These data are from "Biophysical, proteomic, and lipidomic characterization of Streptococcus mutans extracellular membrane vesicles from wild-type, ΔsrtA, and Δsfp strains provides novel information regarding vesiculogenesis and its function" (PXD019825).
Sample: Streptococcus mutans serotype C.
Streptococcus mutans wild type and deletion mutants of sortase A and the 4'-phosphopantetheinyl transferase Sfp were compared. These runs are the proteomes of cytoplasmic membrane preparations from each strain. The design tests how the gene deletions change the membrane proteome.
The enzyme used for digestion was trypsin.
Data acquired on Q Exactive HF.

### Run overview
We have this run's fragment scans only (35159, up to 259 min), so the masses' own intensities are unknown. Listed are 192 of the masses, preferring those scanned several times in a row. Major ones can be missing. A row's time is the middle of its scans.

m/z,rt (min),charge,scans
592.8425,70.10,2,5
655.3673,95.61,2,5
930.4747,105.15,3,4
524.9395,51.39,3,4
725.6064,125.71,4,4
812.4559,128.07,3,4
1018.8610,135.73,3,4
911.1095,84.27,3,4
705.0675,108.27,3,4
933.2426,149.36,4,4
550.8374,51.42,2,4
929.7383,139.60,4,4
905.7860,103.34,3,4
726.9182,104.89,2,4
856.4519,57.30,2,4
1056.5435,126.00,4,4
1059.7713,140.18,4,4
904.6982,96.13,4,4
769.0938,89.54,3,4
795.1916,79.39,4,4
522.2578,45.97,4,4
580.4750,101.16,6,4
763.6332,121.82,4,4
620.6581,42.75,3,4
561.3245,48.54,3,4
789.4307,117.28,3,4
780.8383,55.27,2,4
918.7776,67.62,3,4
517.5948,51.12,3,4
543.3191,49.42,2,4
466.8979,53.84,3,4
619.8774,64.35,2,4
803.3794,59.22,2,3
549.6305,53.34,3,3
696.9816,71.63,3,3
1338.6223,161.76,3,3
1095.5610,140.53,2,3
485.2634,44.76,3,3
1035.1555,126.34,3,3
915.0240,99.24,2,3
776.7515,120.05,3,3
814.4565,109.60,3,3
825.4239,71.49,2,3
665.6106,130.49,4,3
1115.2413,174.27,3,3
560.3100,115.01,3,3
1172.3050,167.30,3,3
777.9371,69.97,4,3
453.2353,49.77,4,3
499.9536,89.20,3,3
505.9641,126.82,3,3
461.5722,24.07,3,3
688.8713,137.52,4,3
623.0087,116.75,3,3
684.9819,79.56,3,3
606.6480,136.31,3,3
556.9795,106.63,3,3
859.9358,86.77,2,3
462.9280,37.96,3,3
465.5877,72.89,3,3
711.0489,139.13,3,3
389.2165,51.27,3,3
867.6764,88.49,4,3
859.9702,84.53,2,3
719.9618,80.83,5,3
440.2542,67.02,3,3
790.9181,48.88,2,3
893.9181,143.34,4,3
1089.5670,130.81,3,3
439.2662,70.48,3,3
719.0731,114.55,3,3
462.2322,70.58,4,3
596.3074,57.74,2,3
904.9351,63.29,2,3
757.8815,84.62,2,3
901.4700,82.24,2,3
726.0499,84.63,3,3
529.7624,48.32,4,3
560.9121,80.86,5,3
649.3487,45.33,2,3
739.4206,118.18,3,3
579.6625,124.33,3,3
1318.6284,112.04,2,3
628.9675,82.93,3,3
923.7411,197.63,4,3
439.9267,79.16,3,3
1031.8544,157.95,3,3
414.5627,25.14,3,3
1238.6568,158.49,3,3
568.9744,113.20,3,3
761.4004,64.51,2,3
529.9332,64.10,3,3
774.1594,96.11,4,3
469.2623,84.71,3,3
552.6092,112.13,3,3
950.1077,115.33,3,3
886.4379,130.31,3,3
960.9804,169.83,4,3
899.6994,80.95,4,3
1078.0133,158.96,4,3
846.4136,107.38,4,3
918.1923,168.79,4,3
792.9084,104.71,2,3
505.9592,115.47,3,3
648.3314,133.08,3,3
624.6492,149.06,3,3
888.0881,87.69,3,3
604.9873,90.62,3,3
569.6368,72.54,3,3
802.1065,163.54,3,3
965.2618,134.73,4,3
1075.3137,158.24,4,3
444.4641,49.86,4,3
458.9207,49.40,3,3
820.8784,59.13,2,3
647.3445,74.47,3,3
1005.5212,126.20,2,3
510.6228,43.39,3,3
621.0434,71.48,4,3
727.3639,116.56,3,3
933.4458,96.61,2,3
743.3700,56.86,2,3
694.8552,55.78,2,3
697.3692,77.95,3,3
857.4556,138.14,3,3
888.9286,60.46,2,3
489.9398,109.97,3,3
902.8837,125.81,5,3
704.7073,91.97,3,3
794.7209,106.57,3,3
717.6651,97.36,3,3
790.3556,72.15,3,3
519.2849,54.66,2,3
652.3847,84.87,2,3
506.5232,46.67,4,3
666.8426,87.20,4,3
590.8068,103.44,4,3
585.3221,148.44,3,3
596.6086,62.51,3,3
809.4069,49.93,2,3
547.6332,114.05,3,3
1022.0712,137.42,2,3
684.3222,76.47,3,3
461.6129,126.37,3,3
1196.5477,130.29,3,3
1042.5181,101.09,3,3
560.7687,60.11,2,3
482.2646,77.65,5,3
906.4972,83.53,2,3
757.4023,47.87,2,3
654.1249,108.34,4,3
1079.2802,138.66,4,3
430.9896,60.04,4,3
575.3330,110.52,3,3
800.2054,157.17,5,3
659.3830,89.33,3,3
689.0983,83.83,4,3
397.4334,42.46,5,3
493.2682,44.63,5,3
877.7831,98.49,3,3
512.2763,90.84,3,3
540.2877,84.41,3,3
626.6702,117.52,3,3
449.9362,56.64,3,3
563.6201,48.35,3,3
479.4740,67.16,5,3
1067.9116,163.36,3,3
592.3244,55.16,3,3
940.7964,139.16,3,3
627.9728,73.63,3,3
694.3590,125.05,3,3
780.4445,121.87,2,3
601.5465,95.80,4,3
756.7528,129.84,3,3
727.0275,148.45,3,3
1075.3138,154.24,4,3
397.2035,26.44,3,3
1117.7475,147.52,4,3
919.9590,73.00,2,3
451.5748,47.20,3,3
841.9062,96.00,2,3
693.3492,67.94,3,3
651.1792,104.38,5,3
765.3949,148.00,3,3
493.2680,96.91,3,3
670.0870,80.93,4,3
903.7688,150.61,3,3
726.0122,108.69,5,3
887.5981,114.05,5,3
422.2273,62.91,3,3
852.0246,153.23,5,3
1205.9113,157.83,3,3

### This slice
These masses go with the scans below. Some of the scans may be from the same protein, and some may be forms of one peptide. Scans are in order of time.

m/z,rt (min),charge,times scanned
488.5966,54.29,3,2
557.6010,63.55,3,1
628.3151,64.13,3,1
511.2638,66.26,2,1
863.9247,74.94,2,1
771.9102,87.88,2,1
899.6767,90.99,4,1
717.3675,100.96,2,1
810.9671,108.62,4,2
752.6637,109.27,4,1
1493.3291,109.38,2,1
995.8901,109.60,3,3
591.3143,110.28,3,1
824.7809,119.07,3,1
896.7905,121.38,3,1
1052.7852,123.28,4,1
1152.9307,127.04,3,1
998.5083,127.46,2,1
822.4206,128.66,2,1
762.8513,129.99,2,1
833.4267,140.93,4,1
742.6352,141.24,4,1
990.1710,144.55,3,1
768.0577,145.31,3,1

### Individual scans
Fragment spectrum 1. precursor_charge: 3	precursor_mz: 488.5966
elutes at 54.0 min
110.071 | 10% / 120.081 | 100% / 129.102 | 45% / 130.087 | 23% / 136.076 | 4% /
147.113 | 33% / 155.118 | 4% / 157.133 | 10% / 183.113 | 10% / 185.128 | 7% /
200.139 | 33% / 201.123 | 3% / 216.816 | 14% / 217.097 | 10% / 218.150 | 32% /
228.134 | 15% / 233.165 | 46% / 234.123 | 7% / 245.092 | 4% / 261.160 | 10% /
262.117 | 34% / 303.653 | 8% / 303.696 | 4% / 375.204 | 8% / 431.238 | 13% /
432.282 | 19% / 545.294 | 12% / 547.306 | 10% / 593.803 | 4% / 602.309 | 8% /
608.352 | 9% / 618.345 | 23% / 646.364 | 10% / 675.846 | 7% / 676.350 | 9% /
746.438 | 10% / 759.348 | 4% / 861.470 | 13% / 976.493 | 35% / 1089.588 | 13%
Proposed peptides:
  IFNLDDKADTLAK, 0.99
Peaks accounted for: 120.081 -> immonium F, 233.165 -> a2, 129.102 -> y1-H2O, 976.493 -> y9, 262.117 -> internal FN, 200.139 -> y2-H2O, 147.113 -> y1, 218.150 -> y2, 130.087 -> y1-NH3, 618.345 -> y6, 432.282 -> y4, 228.134 -> internal NL, 431.238 -> y8^2, 861.470 -> y8, 1089.588 -> y10, 545.294 -> y10^2, 547.306 -> y5, 261.160 -> b2, 746.438 -> y7, 157.133 -> internal LA-CO, 676.350 -> y12^2+i, 602.309 -> y11^2, 375.204 -> b3, 234.123 -> internal FN-CO, 185.128 -> internal LA, 675.846 -> y12^2, 593.803 -> y11-NH3^2, 201.123 -> y2-NH3

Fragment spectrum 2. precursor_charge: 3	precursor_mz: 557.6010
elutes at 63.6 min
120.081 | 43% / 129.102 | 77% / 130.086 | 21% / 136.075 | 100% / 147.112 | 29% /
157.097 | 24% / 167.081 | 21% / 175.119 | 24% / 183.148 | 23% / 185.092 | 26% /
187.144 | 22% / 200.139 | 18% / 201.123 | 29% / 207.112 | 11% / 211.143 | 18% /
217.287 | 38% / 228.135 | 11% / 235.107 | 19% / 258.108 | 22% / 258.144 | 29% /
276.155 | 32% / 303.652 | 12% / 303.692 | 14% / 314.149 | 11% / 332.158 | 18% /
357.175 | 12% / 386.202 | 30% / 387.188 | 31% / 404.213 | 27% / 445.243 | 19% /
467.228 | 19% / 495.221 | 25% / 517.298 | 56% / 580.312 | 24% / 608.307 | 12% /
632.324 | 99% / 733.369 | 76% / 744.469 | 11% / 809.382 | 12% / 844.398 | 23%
Proposed peptides:
  LPSFYSNETDLQEK, 0.99
Peaks accounted for: 136.075 -> immonium Y, 632.324 -> y5, 129.102 -> y1-H2O, 733.369 -> y6, 517.298 -> y4, 120.081 -> immonium F, 276.155 -> y2, 387.188 -> y3-NH3, 386.202 -> y3-H2O, 147.112 -> y1, 258.144 -> y2-H2O, 404.213 -> y3, 185.092 -> internal PS, 495.221 -> internal PSFY, 580.312 -> a5, 157.097 -> internal PS-CO, 183.148 -> a2, 844.398 -> y7-H2O, 258.108 -> internal QE, 130.086 -> y1-NH3, 167.081 -> internal PS-H2O, 235.107 -> internal SF, 445.243 -> b4, 211.143 -> b2, 332.158 -> internal PSF, 608.307 -> b5, 357.175 -> internal DLQ, 809.382 -> b7, 314.149 -> internal PSF-H2O, 207.112 -> internal SF-CO

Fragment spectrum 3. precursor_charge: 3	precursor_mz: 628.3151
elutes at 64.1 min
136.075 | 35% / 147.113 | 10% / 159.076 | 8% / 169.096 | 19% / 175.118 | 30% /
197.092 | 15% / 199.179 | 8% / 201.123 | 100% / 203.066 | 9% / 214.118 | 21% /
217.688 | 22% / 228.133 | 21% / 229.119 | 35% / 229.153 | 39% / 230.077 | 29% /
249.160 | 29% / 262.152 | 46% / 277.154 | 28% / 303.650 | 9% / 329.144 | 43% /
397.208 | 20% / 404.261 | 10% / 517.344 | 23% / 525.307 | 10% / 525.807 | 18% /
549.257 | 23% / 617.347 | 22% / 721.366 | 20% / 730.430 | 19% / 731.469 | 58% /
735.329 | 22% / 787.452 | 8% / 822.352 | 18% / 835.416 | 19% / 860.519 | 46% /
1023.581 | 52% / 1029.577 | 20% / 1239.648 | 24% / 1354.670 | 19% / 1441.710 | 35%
Proposed peptides:
  VNDISDSEYETLLTKR, 0.99
Peaks accounted for: 201.123 -> internal IS, 731.469 -> y6, 1023.581 -> y8, 860.519 -> y7, 329.144 -> b3, 136.075 -> immonium Y, 1441.710 -> y12, 229.119 -> internal DI, 175.118 -> y1, 230.077 -> internal ND, 1239.648 -> y10, 517.344 -> y4, 214.118 -> b2, 721.366 -> y12^2, 1354.670 -> y11, 835.416 -> y14^2, 197.092 -> b2-NH3, 404.261 -> y3, 203.066 -> internal SD

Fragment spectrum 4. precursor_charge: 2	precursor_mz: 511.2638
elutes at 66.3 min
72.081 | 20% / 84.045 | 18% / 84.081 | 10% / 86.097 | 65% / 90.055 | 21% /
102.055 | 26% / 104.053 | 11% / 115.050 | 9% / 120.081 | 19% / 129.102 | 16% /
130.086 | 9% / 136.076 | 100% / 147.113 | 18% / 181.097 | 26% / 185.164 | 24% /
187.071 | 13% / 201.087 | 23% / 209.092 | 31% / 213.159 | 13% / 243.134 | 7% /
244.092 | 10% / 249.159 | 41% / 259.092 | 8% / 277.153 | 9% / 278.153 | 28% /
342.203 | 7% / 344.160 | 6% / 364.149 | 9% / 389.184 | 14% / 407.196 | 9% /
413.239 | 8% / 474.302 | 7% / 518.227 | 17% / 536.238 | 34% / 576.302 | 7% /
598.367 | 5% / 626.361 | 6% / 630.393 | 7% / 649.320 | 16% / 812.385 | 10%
Proposed peptides:
  VIEAYLGGEA, 0.99
Peaks accounted for: 136.076 -> immonium Y, 86.097 -> immonium L/I, 102.055 -> immonium E, 185.164 -> a2, 201.087 -> y2-H2O, 90.055 -> y1, 72.081 -> immonium V, 84.045 -> immonium E-H2O, 213.159 -> b2, 244.092 -> internal GGE, 364.149 -> internal EAY, 413.239 -> b4, 342.203 -> b3, 576.302 -> b5

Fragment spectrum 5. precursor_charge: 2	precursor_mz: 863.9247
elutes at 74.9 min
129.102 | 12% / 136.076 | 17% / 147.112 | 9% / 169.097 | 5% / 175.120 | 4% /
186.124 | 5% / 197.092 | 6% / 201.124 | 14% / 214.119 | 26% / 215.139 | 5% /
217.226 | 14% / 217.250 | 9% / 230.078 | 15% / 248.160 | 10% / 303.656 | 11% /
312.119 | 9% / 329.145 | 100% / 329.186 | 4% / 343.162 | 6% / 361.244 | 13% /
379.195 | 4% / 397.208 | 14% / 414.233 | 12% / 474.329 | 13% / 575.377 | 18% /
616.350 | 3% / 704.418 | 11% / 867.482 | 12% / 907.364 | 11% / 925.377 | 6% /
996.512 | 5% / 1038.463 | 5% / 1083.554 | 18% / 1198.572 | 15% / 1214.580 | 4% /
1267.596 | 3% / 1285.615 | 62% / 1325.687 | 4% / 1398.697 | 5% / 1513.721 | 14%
Against scan 3, the neutral mass is about 156.09 Da lighter. Recurring here: that scan's b2 and b3. Shifted by that mass: that scan's y6 to 575.377 (y5 here), y7 to 704.418 (y6 here), y8 to 867.482 (y7 here), y10 to 1083.554 (y9 here), y11 to 1198.572 (y10 here).
Proposed peptides:
  VNDISDSEYETLLTK, 0.99
Peaks accounted for: 329.145 -> b3, 1285.615 -> y11, 214.119 -> b2, 1083.554 -> y9, 575.377 -> y5, 136.076 -> immonium Y, 1198.572 -> y10, 230.078 -> internal ND, 1513.721 -> y13, 201.124 -> internal IS, 361.244 -> y3, 474.329 -> y4, 867.482 -> y7, 129.102 -> y1-H2O, 704.418 -> y6, 248.160 -> y2, 312.119 -> b3-NH3, 147.112 -> y1, 343.162 -> internal NDI, 197.092 -> b2-NH3, 186.124 -> a2, 215.139 -> internal TL, 1398.697 -> y12, 1267.596 -> y11-H2O

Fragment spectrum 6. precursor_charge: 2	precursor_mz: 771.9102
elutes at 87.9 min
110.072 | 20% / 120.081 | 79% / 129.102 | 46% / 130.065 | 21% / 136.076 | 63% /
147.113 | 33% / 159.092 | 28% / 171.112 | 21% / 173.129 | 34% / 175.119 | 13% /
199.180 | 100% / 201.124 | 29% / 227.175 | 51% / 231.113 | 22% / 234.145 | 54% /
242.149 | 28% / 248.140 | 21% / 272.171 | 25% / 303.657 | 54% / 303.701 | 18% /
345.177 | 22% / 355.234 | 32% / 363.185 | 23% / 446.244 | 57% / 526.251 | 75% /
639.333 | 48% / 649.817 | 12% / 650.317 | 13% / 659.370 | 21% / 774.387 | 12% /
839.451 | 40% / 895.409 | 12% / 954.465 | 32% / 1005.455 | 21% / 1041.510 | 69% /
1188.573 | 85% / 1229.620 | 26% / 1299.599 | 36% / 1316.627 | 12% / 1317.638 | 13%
Proposed peptides:
  ILQFSDSLLYESK, 0.90
Peaks accounted for: 199.180 -> a2, 1188.573 -> y10, 120.081 -> immonium F, 526.251 -> y4, 1041.510 -> y9, 136.076 -> immonium Y, 234.145 -> y2, 227.175 -> b2, 639.333 -> y5, 129.102 -> y1-H2O, 839.451 -> y7, 1299.599 -> y11-NH3, 173.129 -> internal SL-CO, 147.113 -> y1, 355.234 -> b3, 201.124 -> internal SL, 242.149 -> internal LQ, 363.185 -> y3, 345.177 -> y3-H2O, 1317.638 -> y11+i, 650.317 -> y11-H2O^2+i, 649.817 -> y11-H2O^2, 1316.627 -> y11

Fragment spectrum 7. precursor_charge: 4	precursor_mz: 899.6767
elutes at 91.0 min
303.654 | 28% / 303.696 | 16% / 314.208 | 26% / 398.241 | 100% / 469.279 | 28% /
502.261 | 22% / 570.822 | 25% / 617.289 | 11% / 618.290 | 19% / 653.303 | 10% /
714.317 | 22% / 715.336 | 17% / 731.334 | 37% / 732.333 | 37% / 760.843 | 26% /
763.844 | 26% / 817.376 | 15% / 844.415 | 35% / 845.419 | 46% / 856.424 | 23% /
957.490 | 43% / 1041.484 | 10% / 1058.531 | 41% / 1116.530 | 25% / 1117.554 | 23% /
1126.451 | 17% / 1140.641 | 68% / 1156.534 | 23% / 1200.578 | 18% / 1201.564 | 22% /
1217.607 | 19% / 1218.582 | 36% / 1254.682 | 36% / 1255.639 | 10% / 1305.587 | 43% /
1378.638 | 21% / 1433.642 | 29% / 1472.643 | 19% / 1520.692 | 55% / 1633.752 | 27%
Proposed peptides: no reliable match

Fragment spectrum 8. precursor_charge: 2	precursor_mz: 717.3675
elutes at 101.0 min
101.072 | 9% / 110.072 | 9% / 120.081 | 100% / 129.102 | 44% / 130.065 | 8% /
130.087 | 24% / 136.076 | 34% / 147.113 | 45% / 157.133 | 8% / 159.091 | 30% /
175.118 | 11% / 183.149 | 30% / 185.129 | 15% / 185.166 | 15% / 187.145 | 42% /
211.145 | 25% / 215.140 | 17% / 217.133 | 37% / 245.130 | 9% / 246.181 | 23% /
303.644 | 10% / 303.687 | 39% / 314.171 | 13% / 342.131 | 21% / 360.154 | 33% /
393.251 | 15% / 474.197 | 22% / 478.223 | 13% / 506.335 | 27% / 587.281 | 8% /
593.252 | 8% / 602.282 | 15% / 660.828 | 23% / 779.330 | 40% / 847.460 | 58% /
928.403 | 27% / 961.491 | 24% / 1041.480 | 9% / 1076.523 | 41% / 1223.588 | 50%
Proposed peptides:
  LPFDNPEDLFVK, 0.99
Peaks accounted for: 120.081 -> immonium F, 847.460 -> y7, 1223.588 -> y10, 147.113 -> y1, 129.102 -> y1-H2O, 1076.523 -> y9, 217.133 -> internal PF-CO, 360.154 -> internal PFD, 183.149 -> a2, 506.335 -> y4, 928.403 -> b8, 211.145 -> b2, 961.491 -> y8, 130.087 -> y1-NH3, 660.828 -> y11^2, 246.181 -> y2, 474.197 -> internal PFDN, 342.131 -> internal PED, 393.251 -> y3, 602.282 -> internal PEDLF, 1041.480 -> b9, 245.130 -> internal PF, 587.281 -> b5

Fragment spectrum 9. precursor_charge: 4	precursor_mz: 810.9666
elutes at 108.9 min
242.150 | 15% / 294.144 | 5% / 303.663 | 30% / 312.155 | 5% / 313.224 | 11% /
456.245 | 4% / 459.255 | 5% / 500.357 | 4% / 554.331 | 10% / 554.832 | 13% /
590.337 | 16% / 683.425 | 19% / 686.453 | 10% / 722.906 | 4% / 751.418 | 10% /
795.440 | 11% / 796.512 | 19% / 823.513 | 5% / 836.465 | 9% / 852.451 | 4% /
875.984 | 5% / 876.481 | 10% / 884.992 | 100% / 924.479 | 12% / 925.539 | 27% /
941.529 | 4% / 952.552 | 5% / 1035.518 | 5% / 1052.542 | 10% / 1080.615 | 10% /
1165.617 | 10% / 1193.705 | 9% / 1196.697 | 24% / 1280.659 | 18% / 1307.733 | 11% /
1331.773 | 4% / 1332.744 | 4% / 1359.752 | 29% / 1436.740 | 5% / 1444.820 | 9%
Proposed peptides:
  VRLSNLIEVTAYIPGIGHNLQEHSVVLIR, 0.90
Peaks accounted for: 884.992 -> y16^2, 1359.752 -> b12, 925.539 -> b8, 1196.697 -> b11, 683.425 -> b6, 796.512 -> b7, 590.337 -> y16^3, 242.150 -> internal LQ, 554.832 -> b10-NH3^2, 1307.733 -> y11, 876.481 -> y16-NH3^2, 554.331 -> b10-H2O^2, 686.453 -> y6, 1080.615 -> y9, 751.418 -> y13^2, 1193.705 -> y10, 1444.820 -> y12, 836.465 -> y15^2, 875.984 -> y16-H2O^2, 823.513 -> y7, 952.552 -> y8, 1331.773 -> a12, 852.451 -> b23^3, 722.906 -> y12^2, 941.529 -> y17^2, 500.357 -> y4

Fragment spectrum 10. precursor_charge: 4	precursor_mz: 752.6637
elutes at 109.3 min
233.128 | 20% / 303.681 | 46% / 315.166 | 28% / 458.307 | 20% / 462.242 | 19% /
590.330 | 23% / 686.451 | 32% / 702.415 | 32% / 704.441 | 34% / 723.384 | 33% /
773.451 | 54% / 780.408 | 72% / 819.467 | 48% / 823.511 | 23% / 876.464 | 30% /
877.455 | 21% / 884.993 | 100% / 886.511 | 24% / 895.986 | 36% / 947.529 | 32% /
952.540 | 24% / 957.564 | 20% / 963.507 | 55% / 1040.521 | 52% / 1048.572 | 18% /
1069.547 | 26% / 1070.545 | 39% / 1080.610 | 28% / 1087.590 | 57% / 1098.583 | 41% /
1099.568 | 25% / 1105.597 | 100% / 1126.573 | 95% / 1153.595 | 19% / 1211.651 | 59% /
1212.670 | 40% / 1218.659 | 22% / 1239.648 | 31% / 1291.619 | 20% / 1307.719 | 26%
Proposed peptides:
  LSNLIEVTAYIPGIGHNLQEHSVVLIR with a sodium ion in place of a proton (+21.982 Da); the site is not settled, 0.40
Peaks accounted for: 884.993 -> y16^2, 1126.573 -> b10, 1211.651 -> a11, 963.507 -> b9, 686.451 -> y6, 1239.648 -> b11, 876.464 -> y16-NH3^2, 315.166 -> b3, 1080.610 -> y9, 1307.719 -> y11, 952.540 -> y8, 823.511 -> y7, 590.330 -> y16^3, 462.242 -> internal PGIGH

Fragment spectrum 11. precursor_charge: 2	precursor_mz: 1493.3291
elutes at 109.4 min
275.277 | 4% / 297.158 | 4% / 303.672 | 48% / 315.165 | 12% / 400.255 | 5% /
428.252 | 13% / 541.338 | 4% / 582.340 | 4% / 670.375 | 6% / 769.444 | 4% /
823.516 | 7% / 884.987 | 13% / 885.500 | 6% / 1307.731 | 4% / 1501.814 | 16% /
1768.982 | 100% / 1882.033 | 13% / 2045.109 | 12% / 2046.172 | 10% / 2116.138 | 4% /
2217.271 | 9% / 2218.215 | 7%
Relative to scan 9, this peptide measures about 255.19 Da lighter. Shared peaks include scan 9's y7, y11 and y16^2.
Proposed peptides:
  LSNLIEVTAYIPGIGHNLQEHSVVLIR, 0.90
Peaks accounted for: 1768.982 -> y16, 1501.814 -> y13, 1882.033 -> y17, 884.987 -> y16^2, 428.252 -> b4, 315.165 -> b3, 2045.109 -> y18, 823.516 -> y7, 670.375 -> b6, 400.255 -> a4, 769.444 -> b7, 2116.138 -> y19, 1307.731 -> y11, 541.338 -> b5, 297.158 -> b3-H2O

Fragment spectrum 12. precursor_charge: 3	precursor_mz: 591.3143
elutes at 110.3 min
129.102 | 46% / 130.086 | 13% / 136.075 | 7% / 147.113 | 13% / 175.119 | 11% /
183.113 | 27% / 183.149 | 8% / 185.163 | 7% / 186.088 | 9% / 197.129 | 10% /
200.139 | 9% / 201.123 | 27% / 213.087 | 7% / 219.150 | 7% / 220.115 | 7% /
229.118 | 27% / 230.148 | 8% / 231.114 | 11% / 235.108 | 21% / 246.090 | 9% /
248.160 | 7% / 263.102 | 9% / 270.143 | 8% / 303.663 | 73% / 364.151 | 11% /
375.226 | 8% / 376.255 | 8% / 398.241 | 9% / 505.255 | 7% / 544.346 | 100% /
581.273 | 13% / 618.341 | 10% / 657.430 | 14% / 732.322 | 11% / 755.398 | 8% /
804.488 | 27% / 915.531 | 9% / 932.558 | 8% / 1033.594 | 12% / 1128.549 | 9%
Proposed peptides:
  LDFTDFTQFLPATKK, 0.98
Peaks accounted for: 544.346 -> y5, 129.102 -> y1-H2O, 201.123 -> a2, 229.118 -> b2, 657.430 -> y6, 147.113 -> y1, 130.086 -> y1-NH3, 1033.594 -> y9, 364.151 -> internal DFT, 398.241 -> internal PATK, 915.531 -> y8-NH3, 932.558 -> y8, 270.143 -> internal PAT, 376.255 -> y3

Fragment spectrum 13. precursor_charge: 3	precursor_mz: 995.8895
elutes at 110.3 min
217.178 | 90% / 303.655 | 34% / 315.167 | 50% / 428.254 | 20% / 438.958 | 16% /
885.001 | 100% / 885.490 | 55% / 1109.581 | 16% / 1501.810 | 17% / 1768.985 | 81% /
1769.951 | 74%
Same neutral mass as scan 11, at another charge. Recurring here: that scan's b3, b4, y13, y16 and y16^2.
Proposed peptides:
  LSNLIEVTAYIPGIGHNLQEHSVVLIR, 0.60
Peaks accounted for: 885.001 -> y16^2, 1768.985 -> y16, 315.167 -> b3, 428.254 -> b4, 1501.810 -> y13

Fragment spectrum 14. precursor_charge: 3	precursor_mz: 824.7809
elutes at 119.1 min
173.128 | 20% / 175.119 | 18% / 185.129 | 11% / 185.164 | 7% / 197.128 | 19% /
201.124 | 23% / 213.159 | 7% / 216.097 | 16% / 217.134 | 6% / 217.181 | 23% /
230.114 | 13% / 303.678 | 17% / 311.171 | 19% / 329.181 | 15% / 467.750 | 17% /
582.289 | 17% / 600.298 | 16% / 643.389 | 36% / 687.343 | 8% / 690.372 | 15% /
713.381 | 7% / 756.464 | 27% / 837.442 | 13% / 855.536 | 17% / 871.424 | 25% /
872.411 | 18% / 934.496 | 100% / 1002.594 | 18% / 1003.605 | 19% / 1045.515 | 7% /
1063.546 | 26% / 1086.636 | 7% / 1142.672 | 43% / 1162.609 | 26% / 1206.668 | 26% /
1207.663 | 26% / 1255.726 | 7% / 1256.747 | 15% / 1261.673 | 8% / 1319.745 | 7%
Proposed peptides:
  SAAADLAIINTGLVVEPFSQNLTK, 0.90
Peaks accounted for: 934.496 -> y8, 1162.609 -> y10, 1063.546 -> y9, 311.171 -> internal INT-H2O, 467.750 -> y8^2, 582.289 -> b7-H2O, 600.298 -> b7, 690.372 -> y6, 329.181 -> internal INT, 837.442 -> y7, 230.114 -> b3, 1261.673 -> y11, 687.343 -> internal PFSQNL, 713.381 -> b8, 1045.515 -> y9-H2O

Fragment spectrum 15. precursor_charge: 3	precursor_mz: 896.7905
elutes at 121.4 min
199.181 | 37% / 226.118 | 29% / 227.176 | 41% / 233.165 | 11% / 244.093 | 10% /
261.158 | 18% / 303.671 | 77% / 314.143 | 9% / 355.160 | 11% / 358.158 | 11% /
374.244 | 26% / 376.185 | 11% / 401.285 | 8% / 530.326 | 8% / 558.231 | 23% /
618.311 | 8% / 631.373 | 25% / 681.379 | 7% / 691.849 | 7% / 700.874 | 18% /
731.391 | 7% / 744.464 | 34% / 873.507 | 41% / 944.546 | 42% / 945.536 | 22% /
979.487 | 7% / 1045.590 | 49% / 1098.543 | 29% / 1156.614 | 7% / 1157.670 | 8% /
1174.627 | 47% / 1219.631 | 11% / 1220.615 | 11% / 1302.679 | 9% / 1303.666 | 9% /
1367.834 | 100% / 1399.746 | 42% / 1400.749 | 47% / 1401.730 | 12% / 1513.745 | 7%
Proposed peptides:
  ILFLDEPAAGM[Oxidation]NPQETAELTELIR selected as M+1, 0.75
  ILFLDEPAAGM[Oxidation]N[Deamidated]PQETAELTELIR, 0.10
  ILFLDEPAAGM[Oxidation]NPQ[Deamidated]ETAELTELIR, 0.10
A deamidated peptide is hard to tell from a heavier isotope of the unmodified one.
Peaks accounted for (best match): 1045.590 -> y9, 1400.749 -> y12+i, 1174.627 -> y10, 944.546 -> y8, 1399.746 -> y12, 873.507 -> y7, 227.176 -> b2, 199.181 -> a2, 744.464 -> y6, 226.118 -> internal PQ, 374.244 -> b3, 631.373 -> y5, 558.231 -> internal PAAGM[Oxidation]N, 261.158 -> internal LF, 233.165 -> internal LF-CO, 376.185 -> internal FLD, 358.158 -> internal LDE, 355.160 -> internal PQE, 1302.679 -> y11, 401.285 -> y3, 530.326 -> y4, 1156.614 -> y10-H2O, 1513.745 -> b14, 731.391 -> b6, 691.849 -> y12-NH3^2

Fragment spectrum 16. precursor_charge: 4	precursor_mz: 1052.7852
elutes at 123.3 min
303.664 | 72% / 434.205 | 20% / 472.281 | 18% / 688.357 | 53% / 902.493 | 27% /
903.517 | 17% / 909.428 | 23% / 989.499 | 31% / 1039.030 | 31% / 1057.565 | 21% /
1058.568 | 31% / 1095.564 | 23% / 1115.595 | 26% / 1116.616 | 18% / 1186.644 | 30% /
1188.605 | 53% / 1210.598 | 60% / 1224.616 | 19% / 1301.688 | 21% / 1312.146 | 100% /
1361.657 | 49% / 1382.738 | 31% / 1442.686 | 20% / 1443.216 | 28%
Proposed peptides: unknown

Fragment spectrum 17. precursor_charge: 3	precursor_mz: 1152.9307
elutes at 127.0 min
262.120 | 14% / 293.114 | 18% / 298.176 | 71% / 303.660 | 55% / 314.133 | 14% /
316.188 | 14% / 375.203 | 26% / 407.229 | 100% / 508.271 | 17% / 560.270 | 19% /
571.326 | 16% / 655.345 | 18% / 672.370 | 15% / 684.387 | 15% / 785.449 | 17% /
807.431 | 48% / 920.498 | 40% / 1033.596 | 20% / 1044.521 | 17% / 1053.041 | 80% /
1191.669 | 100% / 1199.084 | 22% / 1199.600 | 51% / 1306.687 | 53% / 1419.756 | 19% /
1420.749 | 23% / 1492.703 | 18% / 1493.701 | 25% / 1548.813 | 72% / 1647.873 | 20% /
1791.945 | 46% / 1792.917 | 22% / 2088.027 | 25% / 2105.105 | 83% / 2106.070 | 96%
Proposed peptides:
  TTLFNLLTGVYEPSEGSVELDGTLLNGKTPYK, 0.90
Peaks accounted for: 407.229 -> y3, 1191.669 -> y11, 2105.105 -> y20, 1053.041 -> y20^2, 1548.813 -> y14, 298.176 -> b3-H2O, 1306.687 -> y12, 807.431 -> y7, 1791.945 -> y17, 920.498 -> y8, 375.203 -> internal LFN, 2088.027 -> y20-NH3, 1420.749 -> y13+i, 1199.084 -> y22^2, 1647.873 -> y15, 1033.596 -> y9, 560.270 -> b5-NH3, 1419.756 -> y13, 508.271 -> y4, 1044.521 -> y20-NH3^2, 785.449 -> b7-H2O, 672.370 -> b6-H2O, 314.133 -> internal EPS, 316.188 -> b3

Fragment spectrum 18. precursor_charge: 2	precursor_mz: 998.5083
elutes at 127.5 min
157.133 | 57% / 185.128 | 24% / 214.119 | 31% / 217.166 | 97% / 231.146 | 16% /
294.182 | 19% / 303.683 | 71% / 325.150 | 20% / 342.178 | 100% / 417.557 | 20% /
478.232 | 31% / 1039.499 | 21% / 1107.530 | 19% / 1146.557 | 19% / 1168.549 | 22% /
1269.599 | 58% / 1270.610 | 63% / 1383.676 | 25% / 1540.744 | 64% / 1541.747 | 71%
Proposed peptides: not identified

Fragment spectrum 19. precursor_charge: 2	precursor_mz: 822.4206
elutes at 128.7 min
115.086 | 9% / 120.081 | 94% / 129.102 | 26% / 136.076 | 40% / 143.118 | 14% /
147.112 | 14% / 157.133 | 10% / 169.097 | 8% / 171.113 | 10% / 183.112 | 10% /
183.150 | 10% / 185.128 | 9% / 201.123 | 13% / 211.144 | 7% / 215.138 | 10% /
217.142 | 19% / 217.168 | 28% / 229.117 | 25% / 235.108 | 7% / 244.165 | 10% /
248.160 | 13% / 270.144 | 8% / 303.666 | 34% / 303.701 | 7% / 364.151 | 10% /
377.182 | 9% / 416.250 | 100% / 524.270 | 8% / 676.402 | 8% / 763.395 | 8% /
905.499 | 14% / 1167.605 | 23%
Against scan 12, the neutral mass is about 128.09 Da lighter. The peaks in common include that scan's b2 and y1. Shifted by that mass: scan 12's y3 to 248.160 (y2 here), y5 to 416.250 (y4 here), y9 to 905.499 (y8 here).
Proposed peptides:
  LDFTDFTQFLPATK, 0.99
Peaks accounted for: 416.250 -> y4, 120.081 -> immonium F, 129.102 -> y1-H2O, 229.117 -> b2, 1167.605 -> y10, 905.499 -> y8, 147.112 -> y1, 248.160 -> y2, 201.123 -> a2, 183.150 -> internal LP-CO, 364.151 -> internal DFT, 377.182 -> internal FTQ, 676.402 -> y6, 270.144 -> internal PAT, 169.097 -> internal PA, 211.144 -> internal LP

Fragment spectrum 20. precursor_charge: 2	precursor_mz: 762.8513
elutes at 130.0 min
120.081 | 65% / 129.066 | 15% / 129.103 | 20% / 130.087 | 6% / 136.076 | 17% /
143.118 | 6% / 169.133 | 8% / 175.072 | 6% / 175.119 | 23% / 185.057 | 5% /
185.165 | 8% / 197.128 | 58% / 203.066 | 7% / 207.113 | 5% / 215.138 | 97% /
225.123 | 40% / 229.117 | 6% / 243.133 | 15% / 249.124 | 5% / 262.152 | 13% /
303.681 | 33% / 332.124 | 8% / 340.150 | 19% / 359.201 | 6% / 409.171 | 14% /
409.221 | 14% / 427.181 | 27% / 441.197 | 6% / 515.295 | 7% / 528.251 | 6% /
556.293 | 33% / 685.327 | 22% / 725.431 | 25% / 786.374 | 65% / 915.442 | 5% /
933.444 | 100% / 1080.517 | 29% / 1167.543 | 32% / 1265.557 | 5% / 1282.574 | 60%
Proposed peptides:
  EIDSFFTEFFSR, 0.99
Peaks accounted for: 933.444 -> y7, 215.138 -> a2, 786.374 -> y6, 120.081 -> immonium F, 1282.574 -> y10, 225.123 -> b2-H2O, 556.293 -> y4, 1167.543 -> y9, 1080.517 -> y8, 427.181 -> b4-H2O, 175.119 -> y1, 685.327 -> y5, 340.150 -> b3-H2O, 243.133 -> b2, 409.221 -> y3, 262.152 -> y2, 203.066 -> internal DS, 229.117 -> internal ID, 175.072 -> internal DS-CO, 249.124 -> internal FT, 185.057 -> internal DS-H2O, 915.442 -> y7-H2O, 1265.557 -> y10-NH3

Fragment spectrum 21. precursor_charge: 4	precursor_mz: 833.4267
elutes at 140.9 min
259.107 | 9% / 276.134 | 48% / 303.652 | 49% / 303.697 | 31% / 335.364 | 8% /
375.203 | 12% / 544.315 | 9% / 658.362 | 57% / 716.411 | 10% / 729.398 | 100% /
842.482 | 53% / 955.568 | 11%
Proposed peptides:
  FQVTQTELLEIC[Carbamidomethyl]HDIFSQADLLANQQIR, 0.90
Peaks accounted for: 729.398 -> y6, 658.362 -> y5, 842.482 -> y7, 276.134 -> b2, 375.203 -> b3, 955.568 -> y8, 259.107 -> b2-NH3, 544.315 -> y4

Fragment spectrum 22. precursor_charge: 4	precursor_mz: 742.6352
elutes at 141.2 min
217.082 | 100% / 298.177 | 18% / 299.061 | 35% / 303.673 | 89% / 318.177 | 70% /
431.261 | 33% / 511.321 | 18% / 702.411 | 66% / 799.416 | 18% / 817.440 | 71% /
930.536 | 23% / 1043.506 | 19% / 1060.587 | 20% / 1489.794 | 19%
Against scan 17, this peptide measures about 489.26 Da lighter. Shifted by that mass: that scan's y7 to 318.177 (y3 here), y11 to 702.411 (y7 here), y12 to 817.440 (y8 here).
Proposed peptides:
  TTLFNLLTGVYEPSEGSVELDGTLLNGK, 0.60
Peaks accounted for: 217.082 -> internal SE, 817.440 -> y8, 318.177 -> y3, 702.411 -> y7, 431.261 -> y4, 930.536 -> y9, 1060.587 -> b10, 298.177 -> b3-H2O

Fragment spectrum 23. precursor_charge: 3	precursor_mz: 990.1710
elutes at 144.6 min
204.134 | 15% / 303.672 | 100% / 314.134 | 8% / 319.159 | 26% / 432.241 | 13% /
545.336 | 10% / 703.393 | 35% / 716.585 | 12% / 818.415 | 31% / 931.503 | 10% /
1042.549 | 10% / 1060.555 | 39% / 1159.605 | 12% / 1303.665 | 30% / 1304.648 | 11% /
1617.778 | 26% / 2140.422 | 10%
Against scan 17, this peptide measures about 488.28 Da lighter. Shifted by that mass: scan 17's y7 to 319.159 (y3 here), y11 to 703.393 (y7 here), y12 to 818.415 (y8 here), y14 to 1060.555 (y10 here), y15 to 1159.605 (y11 here).
Proposed peptides:
  TTLFNLLTGVYEPSEGSVELDGTLLN[Deamidated]GK, 0.90
Peaks accounted for: 1060.555 -> y10, 703.393 -> y7, 818.415 -> y8, 1303.665 -> y13, 319.159 -> y3, 204.134 -> y2, 432.241 -> y4, 1159.605 -> y11, 931.503 -> y9, 545.336 -> y5, 1042.549 -> y10-H2O, 314.134 -> internal EPS

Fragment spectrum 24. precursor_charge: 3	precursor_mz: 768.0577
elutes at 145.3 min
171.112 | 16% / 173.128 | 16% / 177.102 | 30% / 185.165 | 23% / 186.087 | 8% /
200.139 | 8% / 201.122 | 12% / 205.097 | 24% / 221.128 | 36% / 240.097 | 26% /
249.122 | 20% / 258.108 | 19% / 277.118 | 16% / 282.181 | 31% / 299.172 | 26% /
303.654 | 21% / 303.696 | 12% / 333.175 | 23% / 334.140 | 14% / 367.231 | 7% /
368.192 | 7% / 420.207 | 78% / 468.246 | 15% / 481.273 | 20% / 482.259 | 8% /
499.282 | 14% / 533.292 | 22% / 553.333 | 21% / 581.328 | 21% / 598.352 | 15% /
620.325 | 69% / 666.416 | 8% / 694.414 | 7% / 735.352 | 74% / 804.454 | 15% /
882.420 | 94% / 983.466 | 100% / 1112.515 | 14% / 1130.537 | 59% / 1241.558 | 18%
Proposed peptides:
  VSLANLLGFEQFTFDSISGEK, 0.90
Peaks accounted for: 983.466 -> y9, 882.420 -> y8, 420.207 -> y4, 735.352 -> y7, 620.325 -> y6, 1130.537 -> y10, 221.128 -> internal FT-CO, 282.181 -> b3-H2O, 177.102 -> internal GF-CO, 240.097 -> internal EQ-H2O, 299.172 -> internal LAN, 205.097 -> internal GF, 333.175 -> y3, 533.292 -> y5, 581.328 -> b6-NH3, 249.122 -> internal FT, 258.108 -> internal EQ, 1241.558 -> y11-NH3, 173.128 -> internal SL-CO, 171.112 -> internal LG, 277.118 -> internal FE, 468.246 -> b5-NH3, 598.352 -> b6, 334.140 -> internal GFE, 1112.515 -> y10-H2O, 201.122 -> internal SL, 186.087 -> internal AN, 694.414 -> b7-NH3

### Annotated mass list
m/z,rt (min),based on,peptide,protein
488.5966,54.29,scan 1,IFNLDDKADTLAK,ABC transporter ATP-binding protein (A0AAX1K376)
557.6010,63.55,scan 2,LPSFYSNETDLQEK,ABC transporter ATP-binding protein (A0AAX1K376)
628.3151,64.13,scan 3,VNDISDSEYETLLTKR,dinG
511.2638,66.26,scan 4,VIEAYLGGEA,ABC transporter ATP-binding protein (A0AAX1K376)
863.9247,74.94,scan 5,VNDISDSEYETLLTK,dinG
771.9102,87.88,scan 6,ILQFSDSLLYESK,dinG
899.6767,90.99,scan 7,unknown,-
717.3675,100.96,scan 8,LPFDNPEDLFVK,dinG
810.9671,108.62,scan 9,VRLSNLIEVTAYIPGIGHNLQEHSVVLIR,rpsL
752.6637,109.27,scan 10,"LSNLIEVTAYIPGIGHNLQEHSVVLIR, carrying a sodium ion in place of a proton (+21.982 Da) at an undetermined site (only a guess)","rpsL, if the peptide is right"
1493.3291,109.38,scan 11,LSNLIEVTAYIPGIGHNLQEHSVVLIR,rpsL
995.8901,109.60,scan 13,LSNLIEVTAYIPGIGHNLQEHSVVLIR (uncertain),"rpsL, if the peptide is right"
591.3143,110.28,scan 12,LDFTDFTQFLPATKK,dinG
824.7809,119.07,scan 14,SAAADLAIINTGLVVEPFSQNLTK,Metallophosphoesterase (A0AAX1K0Q8)
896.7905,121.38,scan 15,ILFLDEPAAGM[Oxidation]NPQETAELTELIR selected as M+1 (uncertain),ABC transporter ATP-binding protein (A0AAX1K376)
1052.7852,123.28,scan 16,unknown,-
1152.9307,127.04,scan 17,TTLFNLLTGVYEPSEGSVELDGTLLNGKTPYK,ABC transporter ATP-binding protein (A0AAX1K376)
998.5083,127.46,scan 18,unknown,-
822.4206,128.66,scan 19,LDFTDFTQFLPATK,dinG
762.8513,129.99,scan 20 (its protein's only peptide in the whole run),EIDSFFTEFFSR,SnoaL-like domain-containing protein (Q8DTT6) (rests on one peptide)
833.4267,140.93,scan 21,FQVTQTELLEIC[Carbamidomethyl]HDIFSQADLLANQQIR,Metallophosphoesterase (A0AAX1K0Q8)
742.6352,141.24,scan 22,TTLFNLLTGVYEPSEGSVELDGTLLNGK (uncertain),"ABC transporter ATP-binding protein (A0AAX1K376), if the peptide is right"
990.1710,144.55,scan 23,TTLFNLLTGVYEPSEGSVELDGTLLN[Deamidated]GK,ABC transporter ATP-binding protein (A0AAX1K376)
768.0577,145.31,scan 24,VSLANLLGFEQFTFDSISGEK,dinG

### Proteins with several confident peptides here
- Scans 1, 2, 4, 15, 17 and 23: 6 peptides of ABC transporter ATP-binding protein (IGS65_000435, A0AAX1K376). These scans cover residues 43-74, 118-131, 138-150, 172-195 and 245-254 of its 254 residues. Scan 22 may belong here too.
- Scans 3, 5, 6, 8, 12, 19 and 24: 7 peptides of 3'-5' exonuclease DinG (dinG, A0AAX1K382). These scans cover residues 203-215, 583-597, 611-631, 646-661 and 745-756 of its 842 residues.
- Scans 9 and 11: 2 peptides of Small ribosomal subunit protein uS12 (rpsL, P59167). These scans cover residues 68-96 of its 137 residues. Scans 10 and 13 may belong here too.
- Scans 14 and 21: 2 peptides of Metallophosphoesterase (IGS65_005325, A0AAX1K0Q8). These scans cover residues 298-321 and 337-364 of its 443 residues.